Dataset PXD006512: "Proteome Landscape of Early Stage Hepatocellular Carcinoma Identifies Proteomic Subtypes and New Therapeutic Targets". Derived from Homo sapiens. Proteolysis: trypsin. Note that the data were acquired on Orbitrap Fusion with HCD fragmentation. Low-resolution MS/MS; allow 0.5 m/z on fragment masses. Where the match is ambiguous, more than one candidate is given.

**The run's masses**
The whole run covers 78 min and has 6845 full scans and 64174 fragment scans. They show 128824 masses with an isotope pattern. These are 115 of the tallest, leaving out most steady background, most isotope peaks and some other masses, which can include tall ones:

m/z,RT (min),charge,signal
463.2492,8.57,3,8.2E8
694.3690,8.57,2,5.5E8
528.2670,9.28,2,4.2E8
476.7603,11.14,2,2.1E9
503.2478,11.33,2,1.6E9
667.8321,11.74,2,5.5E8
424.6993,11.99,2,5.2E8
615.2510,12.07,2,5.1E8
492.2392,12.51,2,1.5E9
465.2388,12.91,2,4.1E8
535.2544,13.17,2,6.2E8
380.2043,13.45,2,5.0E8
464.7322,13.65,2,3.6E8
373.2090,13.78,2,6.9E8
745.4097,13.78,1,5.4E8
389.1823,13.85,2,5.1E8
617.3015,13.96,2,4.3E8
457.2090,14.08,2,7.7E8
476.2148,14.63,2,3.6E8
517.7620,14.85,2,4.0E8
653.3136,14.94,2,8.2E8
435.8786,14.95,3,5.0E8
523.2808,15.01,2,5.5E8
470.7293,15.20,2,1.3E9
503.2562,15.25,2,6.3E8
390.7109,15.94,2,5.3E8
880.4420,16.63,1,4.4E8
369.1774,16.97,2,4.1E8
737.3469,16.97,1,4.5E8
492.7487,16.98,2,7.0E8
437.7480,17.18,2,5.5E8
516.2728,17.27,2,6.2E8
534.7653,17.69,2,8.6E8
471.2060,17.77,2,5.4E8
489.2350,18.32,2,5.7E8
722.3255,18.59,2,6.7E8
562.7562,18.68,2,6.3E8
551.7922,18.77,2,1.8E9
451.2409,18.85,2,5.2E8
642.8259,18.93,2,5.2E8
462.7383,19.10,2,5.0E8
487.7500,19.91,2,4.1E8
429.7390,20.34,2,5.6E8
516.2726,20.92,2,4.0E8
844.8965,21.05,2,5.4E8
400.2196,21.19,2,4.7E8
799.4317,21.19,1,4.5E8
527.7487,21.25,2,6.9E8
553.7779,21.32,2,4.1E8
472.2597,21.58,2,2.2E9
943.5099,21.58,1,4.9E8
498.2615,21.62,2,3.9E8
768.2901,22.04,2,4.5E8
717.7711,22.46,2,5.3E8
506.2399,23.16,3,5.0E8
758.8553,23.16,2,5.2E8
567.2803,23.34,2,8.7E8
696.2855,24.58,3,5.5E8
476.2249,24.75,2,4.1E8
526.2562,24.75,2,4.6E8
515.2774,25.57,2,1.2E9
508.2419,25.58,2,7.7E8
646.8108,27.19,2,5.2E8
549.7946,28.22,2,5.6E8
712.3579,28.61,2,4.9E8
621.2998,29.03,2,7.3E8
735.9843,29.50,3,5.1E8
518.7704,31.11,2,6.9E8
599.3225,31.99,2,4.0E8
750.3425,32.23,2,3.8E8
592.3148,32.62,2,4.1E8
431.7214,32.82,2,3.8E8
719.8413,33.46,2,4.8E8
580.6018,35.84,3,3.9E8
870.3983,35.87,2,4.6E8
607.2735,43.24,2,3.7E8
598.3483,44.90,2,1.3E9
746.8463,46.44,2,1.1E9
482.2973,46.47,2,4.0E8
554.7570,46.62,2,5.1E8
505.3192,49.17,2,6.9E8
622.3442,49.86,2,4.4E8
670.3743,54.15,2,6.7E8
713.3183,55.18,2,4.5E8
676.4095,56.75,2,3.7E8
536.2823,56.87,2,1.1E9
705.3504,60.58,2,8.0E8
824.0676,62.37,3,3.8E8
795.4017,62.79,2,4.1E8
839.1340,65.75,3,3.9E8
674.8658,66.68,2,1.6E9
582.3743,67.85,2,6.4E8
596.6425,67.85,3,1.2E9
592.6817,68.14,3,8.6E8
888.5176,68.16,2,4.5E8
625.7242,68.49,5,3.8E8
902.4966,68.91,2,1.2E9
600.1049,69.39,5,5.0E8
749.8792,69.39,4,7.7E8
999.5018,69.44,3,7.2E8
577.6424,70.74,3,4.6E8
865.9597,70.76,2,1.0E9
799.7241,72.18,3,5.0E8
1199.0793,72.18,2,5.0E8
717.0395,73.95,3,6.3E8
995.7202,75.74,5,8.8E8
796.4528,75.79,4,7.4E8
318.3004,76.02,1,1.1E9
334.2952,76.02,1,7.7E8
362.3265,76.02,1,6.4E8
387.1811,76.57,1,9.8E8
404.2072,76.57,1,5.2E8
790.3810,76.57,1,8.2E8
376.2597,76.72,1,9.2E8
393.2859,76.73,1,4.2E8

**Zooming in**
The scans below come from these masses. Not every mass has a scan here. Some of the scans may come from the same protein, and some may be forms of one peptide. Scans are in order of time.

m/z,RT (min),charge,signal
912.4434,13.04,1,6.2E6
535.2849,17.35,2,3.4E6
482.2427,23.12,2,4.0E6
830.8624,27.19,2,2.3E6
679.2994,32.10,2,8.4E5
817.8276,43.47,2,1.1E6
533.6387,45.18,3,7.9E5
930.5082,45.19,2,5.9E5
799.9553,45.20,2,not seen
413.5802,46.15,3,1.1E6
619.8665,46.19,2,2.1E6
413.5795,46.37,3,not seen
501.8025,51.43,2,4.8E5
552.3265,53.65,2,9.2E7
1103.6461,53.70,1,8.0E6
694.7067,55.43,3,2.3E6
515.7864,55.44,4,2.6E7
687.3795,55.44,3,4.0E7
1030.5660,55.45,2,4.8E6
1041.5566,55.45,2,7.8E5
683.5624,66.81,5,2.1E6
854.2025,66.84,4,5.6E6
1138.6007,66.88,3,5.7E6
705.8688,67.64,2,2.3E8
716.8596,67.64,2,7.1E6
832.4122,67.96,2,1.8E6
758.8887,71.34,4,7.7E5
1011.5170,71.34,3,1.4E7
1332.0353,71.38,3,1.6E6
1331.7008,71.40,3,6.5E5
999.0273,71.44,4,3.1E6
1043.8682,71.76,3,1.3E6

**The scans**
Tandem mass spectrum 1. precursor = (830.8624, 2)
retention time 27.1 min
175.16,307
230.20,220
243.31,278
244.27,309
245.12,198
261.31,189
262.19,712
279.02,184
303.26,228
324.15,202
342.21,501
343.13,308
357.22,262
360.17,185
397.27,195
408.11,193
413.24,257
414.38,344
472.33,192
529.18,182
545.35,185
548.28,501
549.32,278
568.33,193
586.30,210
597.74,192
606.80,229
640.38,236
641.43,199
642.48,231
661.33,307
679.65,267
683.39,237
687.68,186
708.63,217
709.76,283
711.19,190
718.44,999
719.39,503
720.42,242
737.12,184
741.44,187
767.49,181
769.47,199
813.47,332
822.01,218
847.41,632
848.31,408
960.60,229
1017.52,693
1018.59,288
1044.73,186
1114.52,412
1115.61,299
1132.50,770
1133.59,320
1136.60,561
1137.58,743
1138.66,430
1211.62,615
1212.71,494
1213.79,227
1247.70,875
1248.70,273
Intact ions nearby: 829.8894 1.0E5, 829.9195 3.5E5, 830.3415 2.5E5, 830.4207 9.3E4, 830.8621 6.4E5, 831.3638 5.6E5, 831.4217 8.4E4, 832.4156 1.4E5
Proposed peptide: GGGGGQDN(deam)GLEGLGNDSR, low
Source protein: U1 small nuclear ribonucleoprotein 70 kDa (SNRNP70, P08621), if the peptide is right
Assigned peaks: 175.16 = y1; 262.19 = y2; 548.28 = y5; 661.33 = y6; 718.44 = y7; 847.41 = y8; 960.60 = y9; 1017.52 = y10; 1132.50 = y11; 1247.70 = y12; 414.38 = b6; 529.18 = b7; 360.17 = y3-17; 397.27 = b6-17; 822.01 = precursor-18^2+; 719.39 = y7 isotope; 848.31 = y8 isotope; 1018.59 = y10 isotope; 1133.59 = y11 isotope; 1248.70 = y12 isotope

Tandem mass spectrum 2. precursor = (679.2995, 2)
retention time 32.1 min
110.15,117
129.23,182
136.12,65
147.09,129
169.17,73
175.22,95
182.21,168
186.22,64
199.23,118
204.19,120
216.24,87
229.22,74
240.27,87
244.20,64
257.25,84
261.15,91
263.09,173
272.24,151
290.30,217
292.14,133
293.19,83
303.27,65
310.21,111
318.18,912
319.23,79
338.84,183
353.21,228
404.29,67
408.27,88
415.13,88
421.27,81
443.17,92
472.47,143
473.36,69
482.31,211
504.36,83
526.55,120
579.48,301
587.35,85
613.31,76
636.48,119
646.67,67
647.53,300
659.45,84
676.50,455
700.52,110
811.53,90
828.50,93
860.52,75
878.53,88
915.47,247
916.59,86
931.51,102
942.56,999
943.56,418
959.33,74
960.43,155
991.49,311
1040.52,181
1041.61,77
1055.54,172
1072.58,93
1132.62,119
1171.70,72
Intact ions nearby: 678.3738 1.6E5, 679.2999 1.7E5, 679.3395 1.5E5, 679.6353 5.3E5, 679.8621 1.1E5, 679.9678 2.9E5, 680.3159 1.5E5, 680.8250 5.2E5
Proposed peptide: M(ox)GQSQSGGHGPGGGK, medium; else MGQSQSGGH(ox)GPGGGK, very low
Same sequence; the site is what is uncertain.
Source protein: 26S proteasome regulatory subunit 4 (PSMC1, P62191)
Assigned peaks, taking the likeliest candidate: 147.09 = y1; 204.19 = y2; 261.15 = y3; 318.18 = y4; 415.13 = y5; 472.47 = y6; 1040.52 = b11; 129.23 = y1-18; 186.22 = y2-18; 244.20 = y3-17; 110.15 = Imm-H; 1041.61 = b11 isotope

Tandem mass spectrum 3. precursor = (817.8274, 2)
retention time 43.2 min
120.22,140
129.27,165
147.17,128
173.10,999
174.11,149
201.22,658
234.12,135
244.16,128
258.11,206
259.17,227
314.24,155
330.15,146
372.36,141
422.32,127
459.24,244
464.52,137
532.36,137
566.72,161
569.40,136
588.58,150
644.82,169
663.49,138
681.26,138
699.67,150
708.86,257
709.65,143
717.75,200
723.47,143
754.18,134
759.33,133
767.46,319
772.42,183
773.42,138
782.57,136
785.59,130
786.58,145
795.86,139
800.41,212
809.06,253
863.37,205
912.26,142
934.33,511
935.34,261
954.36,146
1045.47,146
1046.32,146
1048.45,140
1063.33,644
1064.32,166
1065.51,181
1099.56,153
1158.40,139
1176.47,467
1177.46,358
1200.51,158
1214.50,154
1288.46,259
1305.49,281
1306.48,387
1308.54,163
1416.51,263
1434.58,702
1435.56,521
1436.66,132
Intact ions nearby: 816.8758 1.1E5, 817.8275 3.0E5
Proposed peptide: TVEEIEAC(cam)MAGC(cam)DK, carrying a sodium ion in place of a proton (+21.982 Da) at an undetermined site, fairly high
Source protein: Xaa-Pro dipeptidase (PEPD, P12955)
Assigned peaks: 147.17 = y1; 422.32 = y3; 681.26 = y6; 912.26 = y8; 1063.33 = y9; 532.36 = y9^2+; 1176.47 = y10; 1305.49 = y11; 1434.58 = y12; 717.75 = y12^2+; 767.46 = y13^2+; 201.22 = b2; 330.15 = b3; 459.24 = b4; 723.47 = b6; 954.36 = b8; 244.16 = y2-18; 1046.32 = y9-17; 1288.46 = y11-17; 1416.51 = y12-18; 173.10 = a2; 809.06 = precursor-18^2+; 1064.32 = y9 isotope; 1177.46 = y10 isotope; 1435.56 = y12 isotope

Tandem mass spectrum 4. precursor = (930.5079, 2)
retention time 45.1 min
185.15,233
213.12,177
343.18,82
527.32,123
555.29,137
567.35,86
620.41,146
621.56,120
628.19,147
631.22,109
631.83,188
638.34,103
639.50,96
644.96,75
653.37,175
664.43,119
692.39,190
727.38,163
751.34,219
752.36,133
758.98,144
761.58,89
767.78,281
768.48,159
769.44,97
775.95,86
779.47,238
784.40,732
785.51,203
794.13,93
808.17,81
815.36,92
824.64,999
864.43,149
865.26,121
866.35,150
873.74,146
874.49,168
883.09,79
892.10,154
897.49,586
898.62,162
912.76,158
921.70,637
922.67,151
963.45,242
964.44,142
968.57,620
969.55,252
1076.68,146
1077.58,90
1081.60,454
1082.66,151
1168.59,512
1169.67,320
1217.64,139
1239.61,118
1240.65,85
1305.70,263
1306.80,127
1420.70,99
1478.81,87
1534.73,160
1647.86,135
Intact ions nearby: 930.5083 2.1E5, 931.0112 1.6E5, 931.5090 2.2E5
Proposed peptide: LVLGGDHSLAIGSISGHAR, high
Source protein: Arginase-1 (ARG1, P05089)
Assigned peaks: 727.38 = y7; 784.40 = y8; 897.49 = y9; 968.57 = y10; 1081.60 = y11; 1168.59 = y12; 1305.70 = y13; 653.37 = y13^2+; 1420.70 = y14; 1534.73 = y16; 1647.86 = y17; 824.64 = y17^2+; 213.12 = b2; 555.29 = b6; 692.39 = b7; 779.47 = b8; 963.45 = b10; 1076.68 = b11; 567.35 = b12^2+; 808.17 = b17^2+; 758.98 = y16-18^2+; 874.49 = b9-18; 185.15 = a2; 664.43 = a7; 751.34 = a8; 527.32 = y5 or a6; 921.70 = precursor-18^2+; 785.51 = y8 isotope; 898.62 = y9 isotope; 964.44 = b10 isotope; 969.55 = y10 isotope; 1077.58 = b11 isotope; 1082.66 = y11 isotope; 1169.67 = y12 isotope; 1306.80 = y13 isotope

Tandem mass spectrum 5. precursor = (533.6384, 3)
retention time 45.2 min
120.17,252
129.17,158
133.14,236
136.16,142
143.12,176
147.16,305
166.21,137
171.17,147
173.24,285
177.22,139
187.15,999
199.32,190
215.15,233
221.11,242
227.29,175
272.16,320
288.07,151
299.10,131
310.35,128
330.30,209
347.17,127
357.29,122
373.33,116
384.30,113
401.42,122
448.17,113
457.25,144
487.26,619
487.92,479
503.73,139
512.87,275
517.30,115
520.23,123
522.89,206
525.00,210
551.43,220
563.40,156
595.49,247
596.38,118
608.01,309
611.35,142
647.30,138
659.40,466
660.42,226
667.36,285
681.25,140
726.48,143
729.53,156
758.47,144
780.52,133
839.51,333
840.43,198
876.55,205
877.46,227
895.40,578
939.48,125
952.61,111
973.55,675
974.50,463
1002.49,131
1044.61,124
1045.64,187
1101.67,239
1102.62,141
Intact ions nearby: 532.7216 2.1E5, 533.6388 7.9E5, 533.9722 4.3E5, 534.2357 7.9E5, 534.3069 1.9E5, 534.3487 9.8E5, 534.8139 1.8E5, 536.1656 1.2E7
Proposed peptide: TIGIIGAPFSK(cam)GQPR, medium
Source protein: Arginase-1 (ARG1, P05089), if the peptide is right
Assigned peaks: 457.25 = y4; 729.53 = y6; 876.55 = y7; 973.55 = y8; 487.26 = y8^2+; 1044.61 = y9; 522.89 = y9^2+; 1101.67 = y10; 551.43 = y10^2+; 608.01 = y11^2+; 215.15 = b2; 187.15 = a2; 357.29 = a4; 272.16 = y2 or b3; 120.17 = Imm-F; 974.50 = y8 isotope; 1102.62 = y10 isotope

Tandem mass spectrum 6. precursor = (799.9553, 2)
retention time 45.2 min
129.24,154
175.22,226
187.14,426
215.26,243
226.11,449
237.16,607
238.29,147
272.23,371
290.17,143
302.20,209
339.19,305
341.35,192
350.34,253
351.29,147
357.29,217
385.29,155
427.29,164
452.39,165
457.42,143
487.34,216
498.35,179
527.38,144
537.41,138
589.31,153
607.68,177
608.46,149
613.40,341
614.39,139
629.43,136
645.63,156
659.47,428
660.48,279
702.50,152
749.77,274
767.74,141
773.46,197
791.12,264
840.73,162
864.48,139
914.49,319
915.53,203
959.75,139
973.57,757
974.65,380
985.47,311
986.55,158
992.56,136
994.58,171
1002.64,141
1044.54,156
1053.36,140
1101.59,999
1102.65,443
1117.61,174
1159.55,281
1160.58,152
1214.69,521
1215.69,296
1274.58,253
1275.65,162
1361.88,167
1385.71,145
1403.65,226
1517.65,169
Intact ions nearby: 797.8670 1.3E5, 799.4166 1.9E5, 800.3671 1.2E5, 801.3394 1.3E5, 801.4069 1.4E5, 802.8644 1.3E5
Proposed peptide: TIGIIGAPFSK(cam)GQPR, medium
Source protein: Arginase-1 (ARG1, P05089), if the peptide is right
Assigned peaks: 175.22 = y1; 457.42 = y4; 973.57 = y8; 487.34 = y8^2+; 1044.54 = y9; 1101.59 = y10; 1214.69 = y11; 749.77 = y14^2+; 215.26 = b2; 385.29 = b4; 498.35 = b5; 537.41 = b6-18; 187.14 = a2; 357.29 = a4; 527.38 = a6; 272.23 = y2 or b3; 791.12 = precursor-18^2+; 974.65 = y8 isotope; 1102.65 = y10 isotope; 1215.69 = y11 isotope

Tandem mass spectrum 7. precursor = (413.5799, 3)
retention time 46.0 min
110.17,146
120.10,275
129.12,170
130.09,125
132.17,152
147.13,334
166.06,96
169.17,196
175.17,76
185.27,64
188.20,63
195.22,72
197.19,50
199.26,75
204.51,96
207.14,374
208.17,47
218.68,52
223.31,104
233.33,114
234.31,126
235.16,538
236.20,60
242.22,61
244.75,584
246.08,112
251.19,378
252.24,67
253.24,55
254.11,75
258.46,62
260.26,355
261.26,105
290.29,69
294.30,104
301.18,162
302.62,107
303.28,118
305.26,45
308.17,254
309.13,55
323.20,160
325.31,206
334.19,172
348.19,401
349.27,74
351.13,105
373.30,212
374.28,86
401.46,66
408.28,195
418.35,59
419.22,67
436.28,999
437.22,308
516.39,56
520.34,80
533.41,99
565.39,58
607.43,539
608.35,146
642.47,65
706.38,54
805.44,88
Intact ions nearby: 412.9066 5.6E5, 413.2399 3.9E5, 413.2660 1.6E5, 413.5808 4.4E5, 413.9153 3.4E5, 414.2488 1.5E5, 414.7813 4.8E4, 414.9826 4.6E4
Proposed peptide: LHGQPVSFLLK, high
Source protein: Arginase-1 (ARG1, P05089)
Assigned peaks: 147.13 = y1; 260.26 = y2; 373.30 = y3; 520.34 = y4; 607.43 = y5; 706.38 = y6; 251.19 = b2; 308.17 = b3; 436.28 = b4; 218.68 = b4^2+; 533.41 = b5; 129.12 = y1-18; 242.22 = y2-18; 419.22 = b4-17; 110.17 = Imm-H; 120.10 = Imm-F; 437.22 = b4 isotope; 608.35 = y5 isotope

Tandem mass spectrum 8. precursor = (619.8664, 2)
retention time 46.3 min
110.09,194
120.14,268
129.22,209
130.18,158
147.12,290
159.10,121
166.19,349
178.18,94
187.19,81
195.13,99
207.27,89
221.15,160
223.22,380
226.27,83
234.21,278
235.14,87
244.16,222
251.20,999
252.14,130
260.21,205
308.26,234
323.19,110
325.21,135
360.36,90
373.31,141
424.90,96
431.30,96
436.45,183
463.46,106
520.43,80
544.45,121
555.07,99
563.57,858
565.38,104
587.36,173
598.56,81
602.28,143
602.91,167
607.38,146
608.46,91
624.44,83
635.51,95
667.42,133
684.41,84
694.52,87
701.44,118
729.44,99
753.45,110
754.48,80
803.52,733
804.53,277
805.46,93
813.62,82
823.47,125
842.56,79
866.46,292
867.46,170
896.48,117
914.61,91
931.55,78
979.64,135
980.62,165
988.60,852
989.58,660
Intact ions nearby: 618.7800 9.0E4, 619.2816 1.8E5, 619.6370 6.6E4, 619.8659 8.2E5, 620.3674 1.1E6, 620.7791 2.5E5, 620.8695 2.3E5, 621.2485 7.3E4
The same neutral mass as scan 7, at another charge and at about the same time. Shared peaks include that scan's b2, b3, y1, y2, y3, y4 and y5.
Proposed peptide: LHGQPVSFLLK, high
Source protein: Arginase-1 (ARG1, P05089)
Assigned peaks: 147.12 = y1; 260.21 = y2; 373.31 = y3; 520.43 = y4; 607.38 = y5; 803.52 = y7; 931.55 = y8; 988.60 = y9; 563.57 = y10^2+; 251.20 = b2; 308.26 = b3; 866.46 = b8; 979.64 = b9; 701.44 = b7-18; 223.22 = a2; 110.09 = Imm-H; 120.14 = Imm-F; 804.53 = y7 isotope; 867.46 = b8 isotope; 989.58 = y9 isotope

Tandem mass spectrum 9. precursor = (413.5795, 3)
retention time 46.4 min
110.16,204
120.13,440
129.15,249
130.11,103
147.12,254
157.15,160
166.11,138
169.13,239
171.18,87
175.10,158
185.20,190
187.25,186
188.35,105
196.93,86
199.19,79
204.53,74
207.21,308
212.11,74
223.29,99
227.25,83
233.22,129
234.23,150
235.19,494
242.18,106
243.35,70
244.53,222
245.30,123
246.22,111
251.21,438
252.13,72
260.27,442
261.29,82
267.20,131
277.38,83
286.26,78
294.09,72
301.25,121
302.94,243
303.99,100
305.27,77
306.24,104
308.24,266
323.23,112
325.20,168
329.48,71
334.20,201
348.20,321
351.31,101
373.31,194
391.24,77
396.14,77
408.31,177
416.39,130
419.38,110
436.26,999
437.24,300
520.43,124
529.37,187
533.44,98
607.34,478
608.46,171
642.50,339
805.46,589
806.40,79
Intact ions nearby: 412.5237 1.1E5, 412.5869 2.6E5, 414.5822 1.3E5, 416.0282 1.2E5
The same precursor as scan 7 and at about the same time. The peaks in common include scan 7's b3, b4, b5, y1, y2, y3, y4 and y5.
Proposed peptide: LHGQPVSFLLK, high
Source protein: Arginase-1 (ARG1, P05089)
Assigned peaks: 147.12 = y1; 260.27 = y2; 373.31 = y3; 187.25 = y3^2+; 520.43 = y4; 607.34 = y5; 251.21 = b2; 308.24 = b3; 436.26 = b4; 533.44 = b5; 267.20 = b5^2+; 129.15 = y1-18; 242.18 = y2-18; 351.31 = b7-18^2+; 110.16 = Imm-H; 120.13 = Imm-F; 437.24 = b4 isotope; 608.46 = y5 isotope

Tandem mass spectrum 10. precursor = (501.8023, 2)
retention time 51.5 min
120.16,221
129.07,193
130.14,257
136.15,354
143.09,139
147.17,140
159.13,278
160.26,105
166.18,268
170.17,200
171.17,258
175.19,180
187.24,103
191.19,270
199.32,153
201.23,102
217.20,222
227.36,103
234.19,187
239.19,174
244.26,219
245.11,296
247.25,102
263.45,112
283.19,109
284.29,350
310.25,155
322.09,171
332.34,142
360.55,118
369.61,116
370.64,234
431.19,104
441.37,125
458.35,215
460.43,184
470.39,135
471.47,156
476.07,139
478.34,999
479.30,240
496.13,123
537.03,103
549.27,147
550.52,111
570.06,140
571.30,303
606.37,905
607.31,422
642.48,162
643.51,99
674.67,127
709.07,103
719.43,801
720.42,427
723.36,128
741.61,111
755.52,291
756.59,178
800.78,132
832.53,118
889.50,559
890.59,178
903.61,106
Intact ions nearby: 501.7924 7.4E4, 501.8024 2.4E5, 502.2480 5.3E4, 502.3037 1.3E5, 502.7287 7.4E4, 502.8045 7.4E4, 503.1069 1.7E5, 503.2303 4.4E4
Proposed peptide: IGIIGAPFSK, high
Source protein: Arginase-1 (ARG1, P05089)
Assigned peaks: 147.17 = y1; 234.19 = y2; 478.34 = y4; 549.27 = y5; 606.37 = y6; 719.43 = y7; 832.53 = y8; 889.50 = y9; 171.17 = b2; 284.29 = b3; 130.14 = y1-17; 217.20 = y2-17; 143.09 = a2; 120.16 = Imm-F; 479.30 = y4 isotope; 607.31 = y6 isotope; 720.42 = y7 isotope; 890.59 = y9 isotope

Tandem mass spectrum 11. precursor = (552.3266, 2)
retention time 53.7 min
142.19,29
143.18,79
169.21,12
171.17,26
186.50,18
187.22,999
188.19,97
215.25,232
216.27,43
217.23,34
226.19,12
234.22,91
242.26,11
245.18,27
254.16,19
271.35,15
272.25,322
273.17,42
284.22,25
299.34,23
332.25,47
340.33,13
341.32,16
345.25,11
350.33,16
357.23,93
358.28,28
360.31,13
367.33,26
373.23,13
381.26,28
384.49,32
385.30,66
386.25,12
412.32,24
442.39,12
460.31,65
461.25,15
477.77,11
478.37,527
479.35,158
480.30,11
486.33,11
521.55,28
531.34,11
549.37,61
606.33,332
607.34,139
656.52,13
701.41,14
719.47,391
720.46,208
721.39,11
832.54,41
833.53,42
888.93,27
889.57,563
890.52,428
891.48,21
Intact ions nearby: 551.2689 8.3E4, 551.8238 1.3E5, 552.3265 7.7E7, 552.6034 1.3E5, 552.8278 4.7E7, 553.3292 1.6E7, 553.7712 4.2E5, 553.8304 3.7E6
Relative to scan 10, this peptide measures about 101.05 Da heavier. The peaks in common include that scan's y2, y4, y5, y6, y7, y8 and y9. Shifted by that mass: that scan's b2 to 272.25 (b3 here), b3 to 385.30 (b4 here).
Proposed peptide: TIGIIGAPFSK, high
Source protein: Arginase-1 (ARG1, P05089)
Assigned peaks: 234.22 = y2; 381.26 = y3; 478.37 = y4; 549.37 = y5; 606.33 = y6; 719.47 = y7; 832.54 = y8; 889.57 = y9; 215.25 = b2; 272.25 = b3; 385.30 = b4; 460.31 = y4-18; 367.33 = b4-18; 187.22 = a2; 357.23 = a4; 386.25 = b4 isotope; 479.35 = y4 isotope; 607.34 = y6 isotope; 720.46 = y7 isotope

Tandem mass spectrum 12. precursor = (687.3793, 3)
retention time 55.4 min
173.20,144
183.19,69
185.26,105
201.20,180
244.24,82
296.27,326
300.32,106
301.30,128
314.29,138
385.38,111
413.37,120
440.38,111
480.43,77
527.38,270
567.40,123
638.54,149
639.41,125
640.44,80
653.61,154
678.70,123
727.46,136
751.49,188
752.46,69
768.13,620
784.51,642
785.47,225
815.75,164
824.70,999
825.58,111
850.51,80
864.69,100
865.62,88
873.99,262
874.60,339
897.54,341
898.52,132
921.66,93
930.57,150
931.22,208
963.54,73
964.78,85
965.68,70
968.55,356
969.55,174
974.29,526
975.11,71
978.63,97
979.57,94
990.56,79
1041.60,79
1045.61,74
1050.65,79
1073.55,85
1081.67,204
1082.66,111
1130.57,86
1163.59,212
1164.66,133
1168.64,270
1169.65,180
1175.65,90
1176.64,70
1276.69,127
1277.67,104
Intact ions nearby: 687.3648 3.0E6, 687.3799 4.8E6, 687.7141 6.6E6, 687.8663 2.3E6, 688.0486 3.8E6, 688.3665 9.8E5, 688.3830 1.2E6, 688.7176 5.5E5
Against scan 4, the neutral mass is about 200.11 Da heavier. Shared peaks include scan 4's y7, y8, y9, y10, y11, y12, y13^2+ and y17^2+. Shifted by that mass: that scan's b2 to 413.37 (b4 here), b10 to 1163.59 (b12 here), b11 to 1276.69 (b13 here).
Proposed peptide: ISLVLGGDHSLAIGSISGHAR, high
Source protein: Arginase-1 (ARG1, P05089)
Assigned peaks: 440.38 = y4; 527.38 = y5; 727.46 = y7; 784.51 = y8; 897.54 = y9; 968.55 = y10; 1081.67 = y11; 1168.64 = y12; 653.61 = y13^2+; 768.13 = y16^2+; 824.70 = y17^2+; 873.99 = y18^2+; 930.57 = y19^2+; 974.29 = y20^2+; 201.20 = b2; 314.29 = b3; 413.37 = b4; 1163.59 = b12; 1276.69 = b13; 921.66 = y19-18^2+; 183.19 = b2-18; 296.27 = b3-18; 173.20 = a2; 385.38 = a4; 640.44 = y6 or b7; 785.47 = y8 isotope; 898.52 = y9 isotope; 969.55 = y10 isotope; 1082.66 = y11 isotope; 1164.66 = b12 isotope; 1169.65 = y12 isotope; 1277.67 = b13 isotope

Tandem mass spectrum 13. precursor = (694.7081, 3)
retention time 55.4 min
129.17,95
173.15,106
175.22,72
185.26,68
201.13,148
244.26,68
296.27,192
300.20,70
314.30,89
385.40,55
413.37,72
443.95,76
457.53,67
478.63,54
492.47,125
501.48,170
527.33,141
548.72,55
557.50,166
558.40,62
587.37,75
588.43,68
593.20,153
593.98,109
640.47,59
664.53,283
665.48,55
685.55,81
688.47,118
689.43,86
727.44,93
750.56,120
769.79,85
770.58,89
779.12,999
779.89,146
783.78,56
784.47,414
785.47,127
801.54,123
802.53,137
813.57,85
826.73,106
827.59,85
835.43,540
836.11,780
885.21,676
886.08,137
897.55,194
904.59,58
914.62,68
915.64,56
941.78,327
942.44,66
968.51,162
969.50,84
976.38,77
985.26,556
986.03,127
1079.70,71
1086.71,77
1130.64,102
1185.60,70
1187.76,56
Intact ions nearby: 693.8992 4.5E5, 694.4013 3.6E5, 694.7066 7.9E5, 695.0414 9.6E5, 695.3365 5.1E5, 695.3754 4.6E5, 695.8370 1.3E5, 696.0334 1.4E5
Against scan 12, the neutral mass is about 21.99 Da heavier. The peaks in common include scan 12's b2, b3, b4, y5, y7, y8, y9 and y10. Shifted by that mass, divided by the ion's charge: that scan's b12 to 1185.60, y16^2+ to 779.12, y17^2+ to 835.43, y18^2+ to 885.21, y19^2+ to 941.78.
Proposed peptide: ISLVLGGDHSLAIGSISGHAR plus a sodium ion in place of a proton (+21.982 Da), site not determined, fairly high
Source protein: Arginase-1 (ARG1, P05089)
Assigned peaks: 175.22 = y1; 527.33 = y5; 727.44 = y7; 784.47 = y8; 897.55 = y9; 968.51 = y10; 750.56 = y15^2+; 779.12 = y16^2+; 835.43 = y17^2+; 885.21 = y18^2+; 941.78 = y19^2+; 985.26 = y20^2+; 201.13 = b2; 314.30 = b3; 413.37 = b4; 914.62 = b9; 501.48 = b10^2+; 1185.60 = b12; 593.20 = b12^2+; 296.27 = b3-18; 492.47 = b10-18^2+; 173.15 = a2; 385.40 = a4; 785.47 = y8 isotope; 969.50 = y10 isotope

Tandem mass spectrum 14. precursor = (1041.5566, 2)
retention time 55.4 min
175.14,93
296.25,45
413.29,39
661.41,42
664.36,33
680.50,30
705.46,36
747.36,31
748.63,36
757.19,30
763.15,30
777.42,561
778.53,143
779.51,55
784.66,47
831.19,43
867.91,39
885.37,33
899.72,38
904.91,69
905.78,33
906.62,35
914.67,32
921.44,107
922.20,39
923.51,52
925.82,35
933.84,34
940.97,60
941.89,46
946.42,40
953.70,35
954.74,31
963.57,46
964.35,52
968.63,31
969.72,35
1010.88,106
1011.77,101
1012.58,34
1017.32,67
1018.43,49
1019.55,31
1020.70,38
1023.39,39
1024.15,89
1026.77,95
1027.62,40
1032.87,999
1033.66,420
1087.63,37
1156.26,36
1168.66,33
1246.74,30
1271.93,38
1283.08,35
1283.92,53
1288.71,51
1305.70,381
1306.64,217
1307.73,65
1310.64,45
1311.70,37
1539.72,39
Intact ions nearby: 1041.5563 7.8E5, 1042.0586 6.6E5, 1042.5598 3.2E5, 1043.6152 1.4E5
Proposed peptide: ISLVLGGDHSLAIGSISGHAR with a sodium ion in place of a proton (+21.982 Da) (unlocalised), low
Source protein: Arginase-1 (ARG1, P05089), if the peptide is right
Assigned peaks: 175.14 = y1; 968.63 = y10; 1168.66 = y12; 1305.70 = y13; 413.29 = b4; 777.42 = b8; 914.67 = b9; 1288.71 = y13-17; 1539.72 = y16-17; 296.25 = b3-18; 1032.87 = precursor-18^2+; 778.53 = b8 isotope; 1306.64 = y13 isotope

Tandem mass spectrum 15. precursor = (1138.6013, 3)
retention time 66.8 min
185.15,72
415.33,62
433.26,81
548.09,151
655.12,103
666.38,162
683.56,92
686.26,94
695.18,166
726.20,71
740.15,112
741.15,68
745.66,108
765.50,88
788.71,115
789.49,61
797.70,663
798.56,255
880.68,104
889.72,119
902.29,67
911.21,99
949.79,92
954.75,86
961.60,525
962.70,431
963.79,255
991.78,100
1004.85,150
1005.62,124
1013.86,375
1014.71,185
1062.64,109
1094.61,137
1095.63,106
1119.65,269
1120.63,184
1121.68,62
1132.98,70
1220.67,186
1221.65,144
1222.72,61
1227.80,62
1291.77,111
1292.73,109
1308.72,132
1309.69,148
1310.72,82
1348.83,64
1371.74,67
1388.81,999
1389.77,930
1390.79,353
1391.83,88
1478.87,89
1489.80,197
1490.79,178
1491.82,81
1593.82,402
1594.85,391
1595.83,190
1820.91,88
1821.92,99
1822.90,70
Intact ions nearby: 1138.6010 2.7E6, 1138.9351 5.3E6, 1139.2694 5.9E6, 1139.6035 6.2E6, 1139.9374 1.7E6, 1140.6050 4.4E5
Proposed peptide: KRPIHLSFDVDGLDPSFTPATGTPVVGGLTYR, high
Source protein: Arginase-1 (ARG1, P05089)
Assigned peaks: 666.38 = y6; 765.50 = y7; 961.60 = y9; 1062.64 = y10; 1119.65 = y11; 1220.67 = y12; 1388.81 = y14; 695.18 = y14^2+; 1489.80 = y15; 1820.91 = y18; 911.21 = y18^2+; 1094.61 = b9; 548.09 = b9^2+; 1308.72 = b11; 655.12 = b11^2+; 683.56 = b12^2+; 1478.87 = b13; 740.15 = b13^2+; 1593.82 = b14; 797.70 = b14^2+; 889.72 = b16^2+; 1013.86 = b18^2+; 1371.74 = y14-17; 1348.83 = b12-17; 880.68 = b16-18^2+; 745.66 = y15^2+ or b6; 1291.77 = y13 or y25^2+; 1132.98 = precursor-18^3+; 1095.63 = b9 isotope; 1120.63 = y11 isotope; 1221.65 = y12 isotope; 1389.77 = y14 isotope; 1490.79 = y15 isotope; 1594.85 = b14 isotope; 1821.92 = y18 isotope

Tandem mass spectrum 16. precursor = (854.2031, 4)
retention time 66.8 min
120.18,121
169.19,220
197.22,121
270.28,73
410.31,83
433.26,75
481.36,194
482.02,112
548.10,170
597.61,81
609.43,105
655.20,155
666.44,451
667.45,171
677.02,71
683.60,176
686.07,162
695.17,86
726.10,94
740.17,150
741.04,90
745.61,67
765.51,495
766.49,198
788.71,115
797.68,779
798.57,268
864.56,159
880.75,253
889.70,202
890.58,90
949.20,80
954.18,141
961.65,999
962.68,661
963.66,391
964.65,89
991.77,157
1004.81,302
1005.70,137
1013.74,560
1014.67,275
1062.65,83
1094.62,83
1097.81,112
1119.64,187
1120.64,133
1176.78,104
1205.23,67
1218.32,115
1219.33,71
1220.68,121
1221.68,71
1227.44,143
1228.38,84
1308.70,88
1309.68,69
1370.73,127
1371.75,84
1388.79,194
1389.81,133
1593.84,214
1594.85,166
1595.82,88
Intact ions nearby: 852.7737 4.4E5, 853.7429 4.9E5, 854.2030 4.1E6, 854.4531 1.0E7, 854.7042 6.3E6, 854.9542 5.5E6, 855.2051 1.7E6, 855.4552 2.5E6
The same neutral mass as scan 15, at another charge and at about the same time. Recurring here: that scan's y6, y7, y9, y10, y11, y12, y14 and y14^2+.
Proposed peptide: KRPIHLSFDVDGLDPSFTPATGTPVVGGLTYR, high
Source protein: Arginase-1 (ARG1, P05089)
Assigned peaks: 609.43 = y5; 666.44 = y6; 765.51 = y7; 864.56 = y8; 961.65 = y9; 1062.65 = y10; 1119.64 = y11; 1220.68 = y12; 1388.79 = y14; 695.17 = y14^2+; 1094.62 = b9; 548.10 = b9^2+; 597.61 = b10^2+; 1308.70 = b11; 655.20 = b11^2+; 683.60 = b12^2+; 740.17 = b13^2+; 1593.84 = b14; 797.68 = b14^2+; 889.70 = b16^2+; 1013.74 = b18^2+; 1097.81 = b20^2+; 1227.44 = b23^2+; 1370.73 = y14-18; 880.75 = b16-18^2+; 954.18 = b17-18^2+; 1004.81 = b18-18^2+; 481.36 = y9^2+ or b8-18^2+; 1176.78 = b22^2+ or b10-17; 1218.32 = y24^2+ or b23-18^2+; 120.18 = Imm-F; 667.45 = y6 isotope; 766.49 = y7 isotope; 962.68 = y9 isotope; 1120.64 = y11 isotope; 1221.68 = y12 isotope; 1309.68 = b11 isotope; 1389.81 = y14 isotope; 1594.85 = b14 isotope

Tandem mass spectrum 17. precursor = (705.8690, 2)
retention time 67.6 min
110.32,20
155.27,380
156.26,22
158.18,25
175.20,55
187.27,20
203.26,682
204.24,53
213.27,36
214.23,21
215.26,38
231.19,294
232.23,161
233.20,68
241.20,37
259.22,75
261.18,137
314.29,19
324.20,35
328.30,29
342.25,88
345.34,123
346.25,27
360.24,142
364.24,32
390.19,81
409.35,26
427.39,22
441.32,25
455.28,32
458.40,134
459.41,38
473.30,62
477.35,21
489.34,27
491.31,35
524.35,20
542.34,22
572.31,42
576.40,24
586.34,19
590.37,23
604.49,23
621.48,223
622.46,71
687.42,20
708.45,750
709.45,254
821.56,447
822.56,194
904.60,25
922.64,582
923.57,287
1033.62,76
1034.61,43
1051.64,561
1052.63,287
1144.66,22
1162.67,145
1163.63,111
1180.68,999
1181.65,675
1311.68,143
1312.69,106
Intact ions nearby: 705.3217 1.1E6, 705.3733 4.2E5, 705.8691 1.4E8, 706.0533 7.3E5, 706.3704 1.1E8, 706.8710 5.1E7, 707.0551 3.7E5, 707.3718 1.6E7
Proposed peptide: VMEETLSYLLGR, high
Source protein: Arginase-1 (ARG1, P05089)
Assigned peaks: 175.20 = y1; 232.23 = y2; 345.34 = y3; 458.40 = y4; 621.48 = y5; 708.45 = y6; 821.56 = y7; 922.64 = y8; 1051.64 = y9; 1180.68 = y10; 1311.68 = y11; 231.19 = b2; 360.24 = b3; 489.34 = b4; 590.37 = b5; 158.18 = y1-17; 215.26 = y2-17; 328.30 = y3-17; 441.32 = y4-17; 604.49 = y5-17; 904.60 = y8-18; 1033.62 = y9-18; 1162.67 = y10-18; 213.27 = b2-18; 342.25 = b3-18; 572.31 = b5-18; 203.26 = a2; 459.41 = y4 isotope; 622.46 = y5 isotope; 709.45 = y6 isotope; 822.56 = y7 isotope; 923.57 = y8 isotope; 1052.63 = y9 isotope; 1181.65 = y10 isotope; 1312.69 = y11 isotope

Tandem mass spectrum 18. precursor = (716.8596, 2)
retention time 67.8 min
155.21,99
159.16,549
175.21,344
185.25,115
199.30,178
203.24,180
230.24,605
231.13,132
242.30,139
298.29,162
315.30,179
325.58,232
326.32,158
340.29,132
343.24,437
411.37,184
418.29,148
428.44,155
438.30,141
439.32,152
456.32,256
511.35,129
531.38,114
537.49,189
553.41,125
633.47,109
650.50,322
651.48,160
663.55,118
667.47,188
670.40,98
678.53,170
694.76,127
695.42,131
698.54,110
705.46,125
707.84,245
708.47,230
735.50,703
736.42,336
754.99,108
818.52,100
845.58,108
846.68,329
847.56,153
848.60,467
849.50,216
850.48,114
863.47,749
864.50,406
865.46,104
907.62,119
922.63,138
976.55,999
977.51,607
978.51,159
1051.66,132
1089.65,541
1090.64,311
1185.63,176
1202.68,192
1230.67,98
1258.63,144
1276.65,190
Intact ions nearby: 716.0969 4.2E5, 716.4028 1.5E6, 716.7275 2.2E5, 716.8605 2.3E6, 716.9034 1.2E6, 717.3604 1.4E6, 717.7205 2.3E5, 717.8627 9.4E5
Proposed peptide: VMEETLSYLLGR, carrying a sodium ion in place of a proton (+21.982 Da) at an undetermined site, low
Source protein: Arginase-1 (ARG1, P05089), if the peptide is right
Assigned peaks: 175.21 = y1; 708.47 = y6; 411.37 = y7^2+; 922.63 = y8; 1051.66 = y9; 1202.68 = y10; 667.47 = y11^2+; 511.35 = b4; 1258.63 = b11; 1185.63 = y10-17; 203.24 = a2; 707.84 = precursor-18^2+

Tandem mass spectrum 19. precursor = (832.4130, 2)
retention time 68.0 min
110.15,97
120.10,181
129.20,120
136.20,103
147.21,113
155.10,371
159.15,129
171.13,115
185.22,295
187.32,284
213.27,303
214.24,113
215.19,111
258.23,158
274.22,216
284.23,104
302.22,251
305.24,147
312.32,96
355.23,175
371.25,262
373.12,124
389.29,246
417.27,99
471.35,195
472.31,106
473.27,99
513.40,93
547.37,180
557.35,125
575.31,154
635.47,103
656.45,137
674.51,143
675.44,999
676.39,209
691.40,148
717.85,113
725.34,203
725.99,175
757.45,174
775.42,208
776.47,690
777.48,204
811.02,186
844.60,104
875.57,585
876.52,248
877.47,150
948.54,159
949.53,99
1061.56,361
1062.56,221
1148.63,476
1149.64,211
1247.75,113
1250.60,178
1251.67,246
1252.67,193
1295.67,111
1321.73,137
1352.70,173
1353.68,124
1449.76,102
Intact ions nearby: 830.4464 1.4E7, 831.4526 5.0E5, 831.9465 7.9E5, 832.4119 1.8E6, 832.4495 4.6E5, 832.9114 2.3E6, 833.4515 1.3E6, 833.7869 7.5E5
Proposed peptide: DVPGFSWVTPC(cam)ISAK, high
Source protein: Arginase-1 (ARG1, P05089)
Assigned peaks: 147.21 = y1; 305.24 = y3; 675.44 = y6; 776.47 = y7; 875.57 = y8; 1061.56 = y9; 1148.63 = y10; 1295.67 = y11; 1352.70 = y12; 1449.76 = y13; 725.34 = y13^2+; 215.19 = b2; 312.32 = b3; 129.20 = y1-18; 187.32 = a2; 284.23 = a3; 575.31 = a6; 120.10 = Imm-F; 159.15 = Imm-W; 676.39 = y6 isotope; 777.48 = y7 isotope; 876.52 = y8 isotope; 1062.56 = y9 isotope; 1149.64 = y10 isotope; 1353.68 = y12 isotope

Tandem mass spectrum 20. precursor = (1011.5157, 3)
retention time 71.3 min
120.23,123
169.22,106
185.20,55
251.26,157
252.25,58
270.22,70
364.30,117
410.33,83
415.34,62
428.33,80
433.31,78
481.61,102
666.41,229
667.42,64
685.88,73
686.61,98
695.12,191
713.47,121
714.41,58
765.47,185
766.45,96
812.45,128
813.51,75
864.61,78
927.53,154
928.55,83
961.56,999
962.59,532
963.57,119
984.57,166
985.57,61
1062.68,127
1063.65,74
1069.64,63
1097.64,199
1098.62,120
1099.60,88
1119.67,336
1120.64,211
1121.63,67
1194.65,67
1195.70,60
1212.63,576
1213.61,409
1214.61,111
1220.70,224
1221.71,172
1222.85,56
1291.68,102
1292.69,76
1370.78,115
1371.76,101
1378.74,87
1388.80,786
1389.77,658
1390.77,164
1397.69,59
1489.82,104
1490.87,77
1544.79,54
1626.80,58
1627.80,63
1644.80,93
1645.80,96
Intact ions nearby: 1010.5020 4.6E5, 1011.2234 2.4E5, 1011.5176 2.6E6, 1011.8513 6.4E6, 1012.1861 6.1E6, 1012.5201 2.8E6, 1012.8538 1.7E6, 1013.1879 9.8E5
Against scan 15, this peptide measures about 381.26 Da lighter. Shared peaks include scan 15's y7, y9, y10, y11, y12, y14, y14^2+ and y15. Moved by the same mass: scan 15's b9 to 713.47 (b6 here), b11 to 927.53 (b8 here), b13 to 1097.64 (b10 here).
Proposed peptide: IHLSFDVDGLDPSFTPATGTPVVGGLTYR, high
Source protein: Arginase-1 (ARG1, P05089)
Assigned peaks: 666.41 = y6; 765.47 = y7; 864.61 = y8; 961.56 = y9; 481.61 = y9^2+; 1062.68 = y10; 1119.67 = y11; 1220.70 = y12; 1388.80 = y14; 695.12 = y14^2+; 1489.82 = y15; 251.26 = b2; 364.30 = b3; 713.47 = b6; 812.45 = b7; 927.53 = b8; 984.57 = b9; 1097.64 = b10; 1644.80 = b15; 1370.78 = y14-18; 685.88 = y14-18^2+; 433.31 = b4-18; 1194.65 = b11-18; 1378.74 = b13-18; 1626.80 = b15-18; 1069.64 = a10; 1212.63 = b11 or b24^2+; 120.23 = Imm-F; 667.42 = y6 isotope; 714.41 = b6 isotope; 766.45 = y7 isotope; 813.51 = b7 isotope; 928.55 = b8 isotope; 962.59 = y9 isotope; 985.57 = b9 isotope; 1063.65 = y10 isotope; 1098.62 = b10 isotope; 1120.64 = y11 isotope; 1195.70 = b11-18 isotope; 1221.71 = y12 isotope; 1371.76 = y14-18 isotope; 1389.77 = y14 isotope; 1490.87 = y15 isotope; 1645.80 = b15 isotope

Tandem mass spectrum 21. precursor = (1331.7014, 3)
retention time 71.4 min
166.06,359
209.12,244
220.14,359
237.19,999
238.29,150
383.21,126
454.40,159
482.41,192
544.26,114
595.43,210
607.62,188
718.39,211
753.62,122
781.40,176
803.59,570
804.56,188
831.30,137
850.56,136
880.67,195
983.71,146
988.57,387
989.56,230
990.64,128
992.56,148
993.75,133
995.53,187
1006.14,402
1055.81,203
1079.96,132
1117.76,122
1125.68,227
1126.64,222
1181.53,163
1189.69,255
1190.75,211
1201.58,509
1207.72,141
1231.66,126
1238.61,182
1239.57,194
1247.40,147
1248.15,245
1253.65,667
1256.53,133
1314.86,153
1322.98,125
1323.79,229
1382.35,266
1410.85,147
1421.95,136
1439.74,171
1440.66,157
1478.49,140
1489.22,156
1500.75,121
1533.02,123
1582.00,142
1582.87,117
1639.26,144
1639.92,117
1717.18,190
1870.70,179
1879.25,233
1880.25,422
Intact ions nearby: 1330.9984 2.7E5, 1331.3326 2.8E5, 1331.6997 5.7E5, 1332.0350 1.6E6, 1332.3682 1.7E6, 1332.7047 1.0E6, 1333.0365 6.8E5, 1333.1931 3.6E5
Proposed peptide: VHPDLGVIWVDAHTDINTPLTTTSGNLHGQPVSFLLK, fairly high
Source protein: Arginase-1 (ARG1, P05089)
Assigned peaks: 803.59 = y7; 988.57 = y9; 1125.68 = y10; 1238.61 = y11; 1489.22 = y28^2+; 1582.00 = y29^2+; 1879.25 = y35^2+; 237.19 = b2; 718.39 = b7; 1231.66 = b11; 1439.74 = b13; 992.56 = b18^2+; 1207.72 = b34^3+; 544.26 = b5-18; 983.71 = b18-18^2+; 1189.69 = b22-18^2+; 209.12 = a2; 804.56 = y7 isotope; 989.56 = y9 isotope; 1440.66 = b13 isotope

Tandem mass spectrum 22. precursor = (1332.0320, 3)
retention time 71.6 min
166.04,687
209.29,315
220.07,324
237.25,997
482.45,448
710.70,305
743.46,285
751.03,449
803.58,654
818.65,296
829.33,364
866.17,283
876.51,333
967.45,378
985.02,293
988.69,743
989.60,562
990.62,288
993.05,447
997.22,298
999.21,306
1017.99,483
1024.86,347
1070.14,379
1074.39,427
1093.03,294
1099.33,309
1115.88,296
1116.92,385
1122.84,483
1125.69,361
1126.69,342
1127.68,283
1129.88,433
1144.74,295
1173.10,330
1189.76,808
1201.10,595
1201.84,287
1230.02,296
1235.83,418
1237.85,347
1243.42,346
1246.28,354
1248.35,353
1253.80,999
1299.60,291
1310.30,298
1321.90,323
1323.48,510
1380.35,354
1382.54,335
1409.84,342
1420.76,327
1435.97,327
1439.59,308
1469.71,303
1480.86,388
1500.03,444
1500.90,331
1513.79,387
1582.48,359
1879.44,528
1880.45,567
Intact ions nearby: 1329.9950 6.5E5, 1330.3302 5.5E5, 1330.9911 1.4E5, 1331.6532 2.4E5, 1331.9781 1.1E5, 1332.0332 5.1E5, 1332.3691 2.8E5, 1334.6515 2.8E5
Proposed peptide: VHPDLGVIWVDAHTDIN(deam)TPLTTTSGNLHGQPVSFLLK, low
Source protein: Arginase-1 (ARG1, P05089), if the peptide is right
Assigned peaks: 803.58 = y7; 988.69 = y9; 1125.69 = y10; 1409.84 = y13; 1382.54 = y26^2+; 1439.59 = y27^2+; 1582.48 = y29^2+; 1093.03 = y30^3+; 1879.44 = y35^2+; 1253.80 = y35^3+; 237.25 = b2; 993.05 = b18^2+; 1321.90 = b25^2+; 209.29 = a2; 989.60 = y9 isotope

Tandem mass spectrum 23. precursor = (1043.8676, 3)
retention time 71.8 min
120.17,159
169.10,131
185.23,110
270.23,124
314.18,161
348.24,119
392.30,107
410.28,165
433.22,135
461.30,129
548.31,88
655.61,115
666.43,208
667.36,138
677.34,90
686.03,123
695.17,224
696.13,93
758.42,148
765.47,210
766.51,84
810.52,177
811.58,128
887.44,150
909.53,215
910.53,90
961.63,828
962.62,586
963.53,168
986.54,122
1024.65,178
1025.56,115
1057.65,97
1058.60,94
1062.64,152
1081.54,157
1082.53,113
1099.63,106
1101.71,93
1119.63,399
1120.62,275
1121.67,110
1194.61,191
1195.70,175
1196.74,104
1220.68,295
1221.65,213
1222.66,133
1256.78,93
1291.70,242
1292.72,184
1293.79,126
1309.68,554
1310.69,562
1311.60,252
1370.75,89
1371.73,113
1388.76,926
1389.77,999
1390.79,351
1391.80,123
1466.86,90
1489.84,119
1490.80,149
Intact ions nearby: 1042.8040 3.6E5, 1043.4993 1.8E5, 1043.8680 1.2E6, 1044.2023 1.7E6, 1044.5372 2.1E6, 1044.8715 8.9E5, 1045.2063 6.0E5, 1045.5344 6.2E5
Against scan 20, the neutral mass is about 97.06 Da heavier. Shared peaks include scan 20's y6, y7, y9, y10, y11, y12, y14 and y15. Moved by the same mass: scan 20's b2 to 348.24 (b3 here), b3 to 461.30 (b4 here), b6 to 810.52 (b7 here), b7 to 909.53 (b8 here), b8 to 1024.65 (b9 here).
Proposed peptide: PIHLSFDVDGLDPSFTPATGTPVVGGLTYR, high
Source protein: Arginase-1 (ARG1, P05089)
Assigned peaks: 666.43 = y6; 765.47 = y7; 961.63 = y9; 1062.64 = y10; 1119.63 = y11; 1220.68 = y12; 1388.76 = y14; 1489.84 = y15; 348.24 = b3; 461.30 = b4; 548.31 = b5; 810.52 = b7; 909.53 = b8; 1024.65 = b9; 1081.54 = b10; 1194.61 = b11; 1309.68 = b12; 655.61 = b12^2+; 1370.75 = y14-18; 1371.73 = y14-17; 677.34 = b6-18; 120.17 = Imm-F; 766.51 = y7 isotope; 910.53 = b8 isotope; 962.62 = y9 isotope; 1025.56 = b9 isotope; 1082.53 = b10 isotope; 1120.62 = y11 isotope; 1195.70 = b11 isotope; 1221.65 = y12 isotope; 1310.69 = b12 isotope

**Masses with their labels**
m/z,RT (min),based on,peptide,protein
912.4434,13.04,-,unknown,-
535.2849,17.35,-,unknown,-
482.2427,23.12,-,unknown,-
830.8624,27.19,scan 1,GGGGGQDN(deam)GLEGLGNDSR (only a guess),"SNRNP70, if the peptide is right"
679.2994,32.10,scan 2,M(ox)GQSQSGGHGPGGGK (site uncertain),PSMC1
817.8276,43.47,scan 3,TVEEIEAC(cam)MAGC(cam)DK with a sodium ion in place of a proton (+21.982 Da); the site is not settled,PEPD
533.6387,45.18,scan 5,TIGIIGAPFSK(cam)GQPR (uncertain),"ARG1, if the peptide is right"
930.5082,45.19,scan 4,LVLGGDHSLAIGSISGHAR,ARG1
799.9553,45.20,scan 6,TIGIIGAPFSK(cam)GQPR (uncertain),"ARG1, if the peptide is right"
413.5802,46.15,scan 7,LHGQPVSFLLK,ARG1
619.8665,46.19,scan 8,LHGQPVSFLLK,ARG1
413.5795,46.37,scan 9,LHGQPVSFLLK,ARG1
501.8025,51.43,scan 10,IGIIGAPFSK,ARG1
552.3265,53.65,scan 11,TIGIIGAPFSK,ARG1
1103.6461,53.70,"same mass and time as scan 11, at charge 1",TIGIIGAPFSK,ARG1
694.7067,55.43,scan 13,ISLVLGGDHSLAIGSISGHAR with a sodium ion in place of a proton (+21.982 Da) (unlocalised),ARG1
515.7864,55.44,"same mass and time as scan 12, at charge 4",ISLVLGGDHSLAIGSISGHAR,ARG1
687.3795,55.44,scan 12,ISLVLGGDHSLAIGSISGHAR,ARG1
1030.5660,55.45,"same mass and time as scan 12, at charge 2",ISLVLGGDHSLAIGSISGHAR,ARG1
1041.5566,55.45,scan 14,ISLVLGGDHSLAIGSISGHAR + a sodium ion in place of a proton (+21.982 Da) (site open) (only a guess),"ARG1, if the peptide is right"
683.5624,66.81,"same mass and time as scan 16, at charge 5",KRPIHLSFDVDGLDPSFTPATGTPVVGGLTYR,ARG1
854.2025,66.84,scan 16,KRPIHLSFDVDGLDPSFTPATGTPVVGGLTYR,ARG1
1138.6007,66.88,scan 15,KRPIHLSFDVDGLDPSFTPATGTPVVGGLTYR,ARG1
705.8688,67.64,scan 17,VMEETLSYLLGR,ARG1
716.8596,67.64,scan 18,VMEETLSYLLGR + a sodium ion in place of a proton (+21.982 Da) (site open) (only a guess),"ARG1, if the peptide is right"
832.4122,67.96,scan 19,DVPGFSWVTPC(cam)ISAK,ARG1
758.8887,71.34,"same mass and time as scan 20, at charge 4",IHLSFDVDGLDPSFTPATGTPVVGGLTYR,ARG1
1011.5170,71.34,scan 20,IHLSFDVDGLDPSFTPATGTPVVGGLTYR,ARG1
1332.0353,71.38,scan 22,VHPDLGVIWVDAHTDIN(deam)TPLTTTSGNLHGQPVSFLLK (only a guess),"ARG1, if the peptide is right"
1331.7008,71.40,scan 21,VHPDLGVIWVDAHTDINTPLTTTSGNLHGQPVSFLLK,ARG1
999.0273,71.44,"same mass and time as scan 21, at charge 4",VHPDLGVIWVDAHTDINTPLTTTSGNLHGQPVSFLLK,ARG1
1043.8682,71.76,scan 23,PIHLSFDVDGLDPSFTPATGTPVVGGLTYR,ARG1

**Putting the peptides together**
- Scans 4, 7, 8, 9, 10, 11, 12, 13, 15, 16, 17, 19, 20, 21 and 23: 11 peptides of Arginase-1 (ARG1, P05089). These scans cover residues 7-17, 93-150, 158-172, 211-222 and 224-255 of its 322 residues. Scans 5, 6, 14, 18 and 22 may belong here too.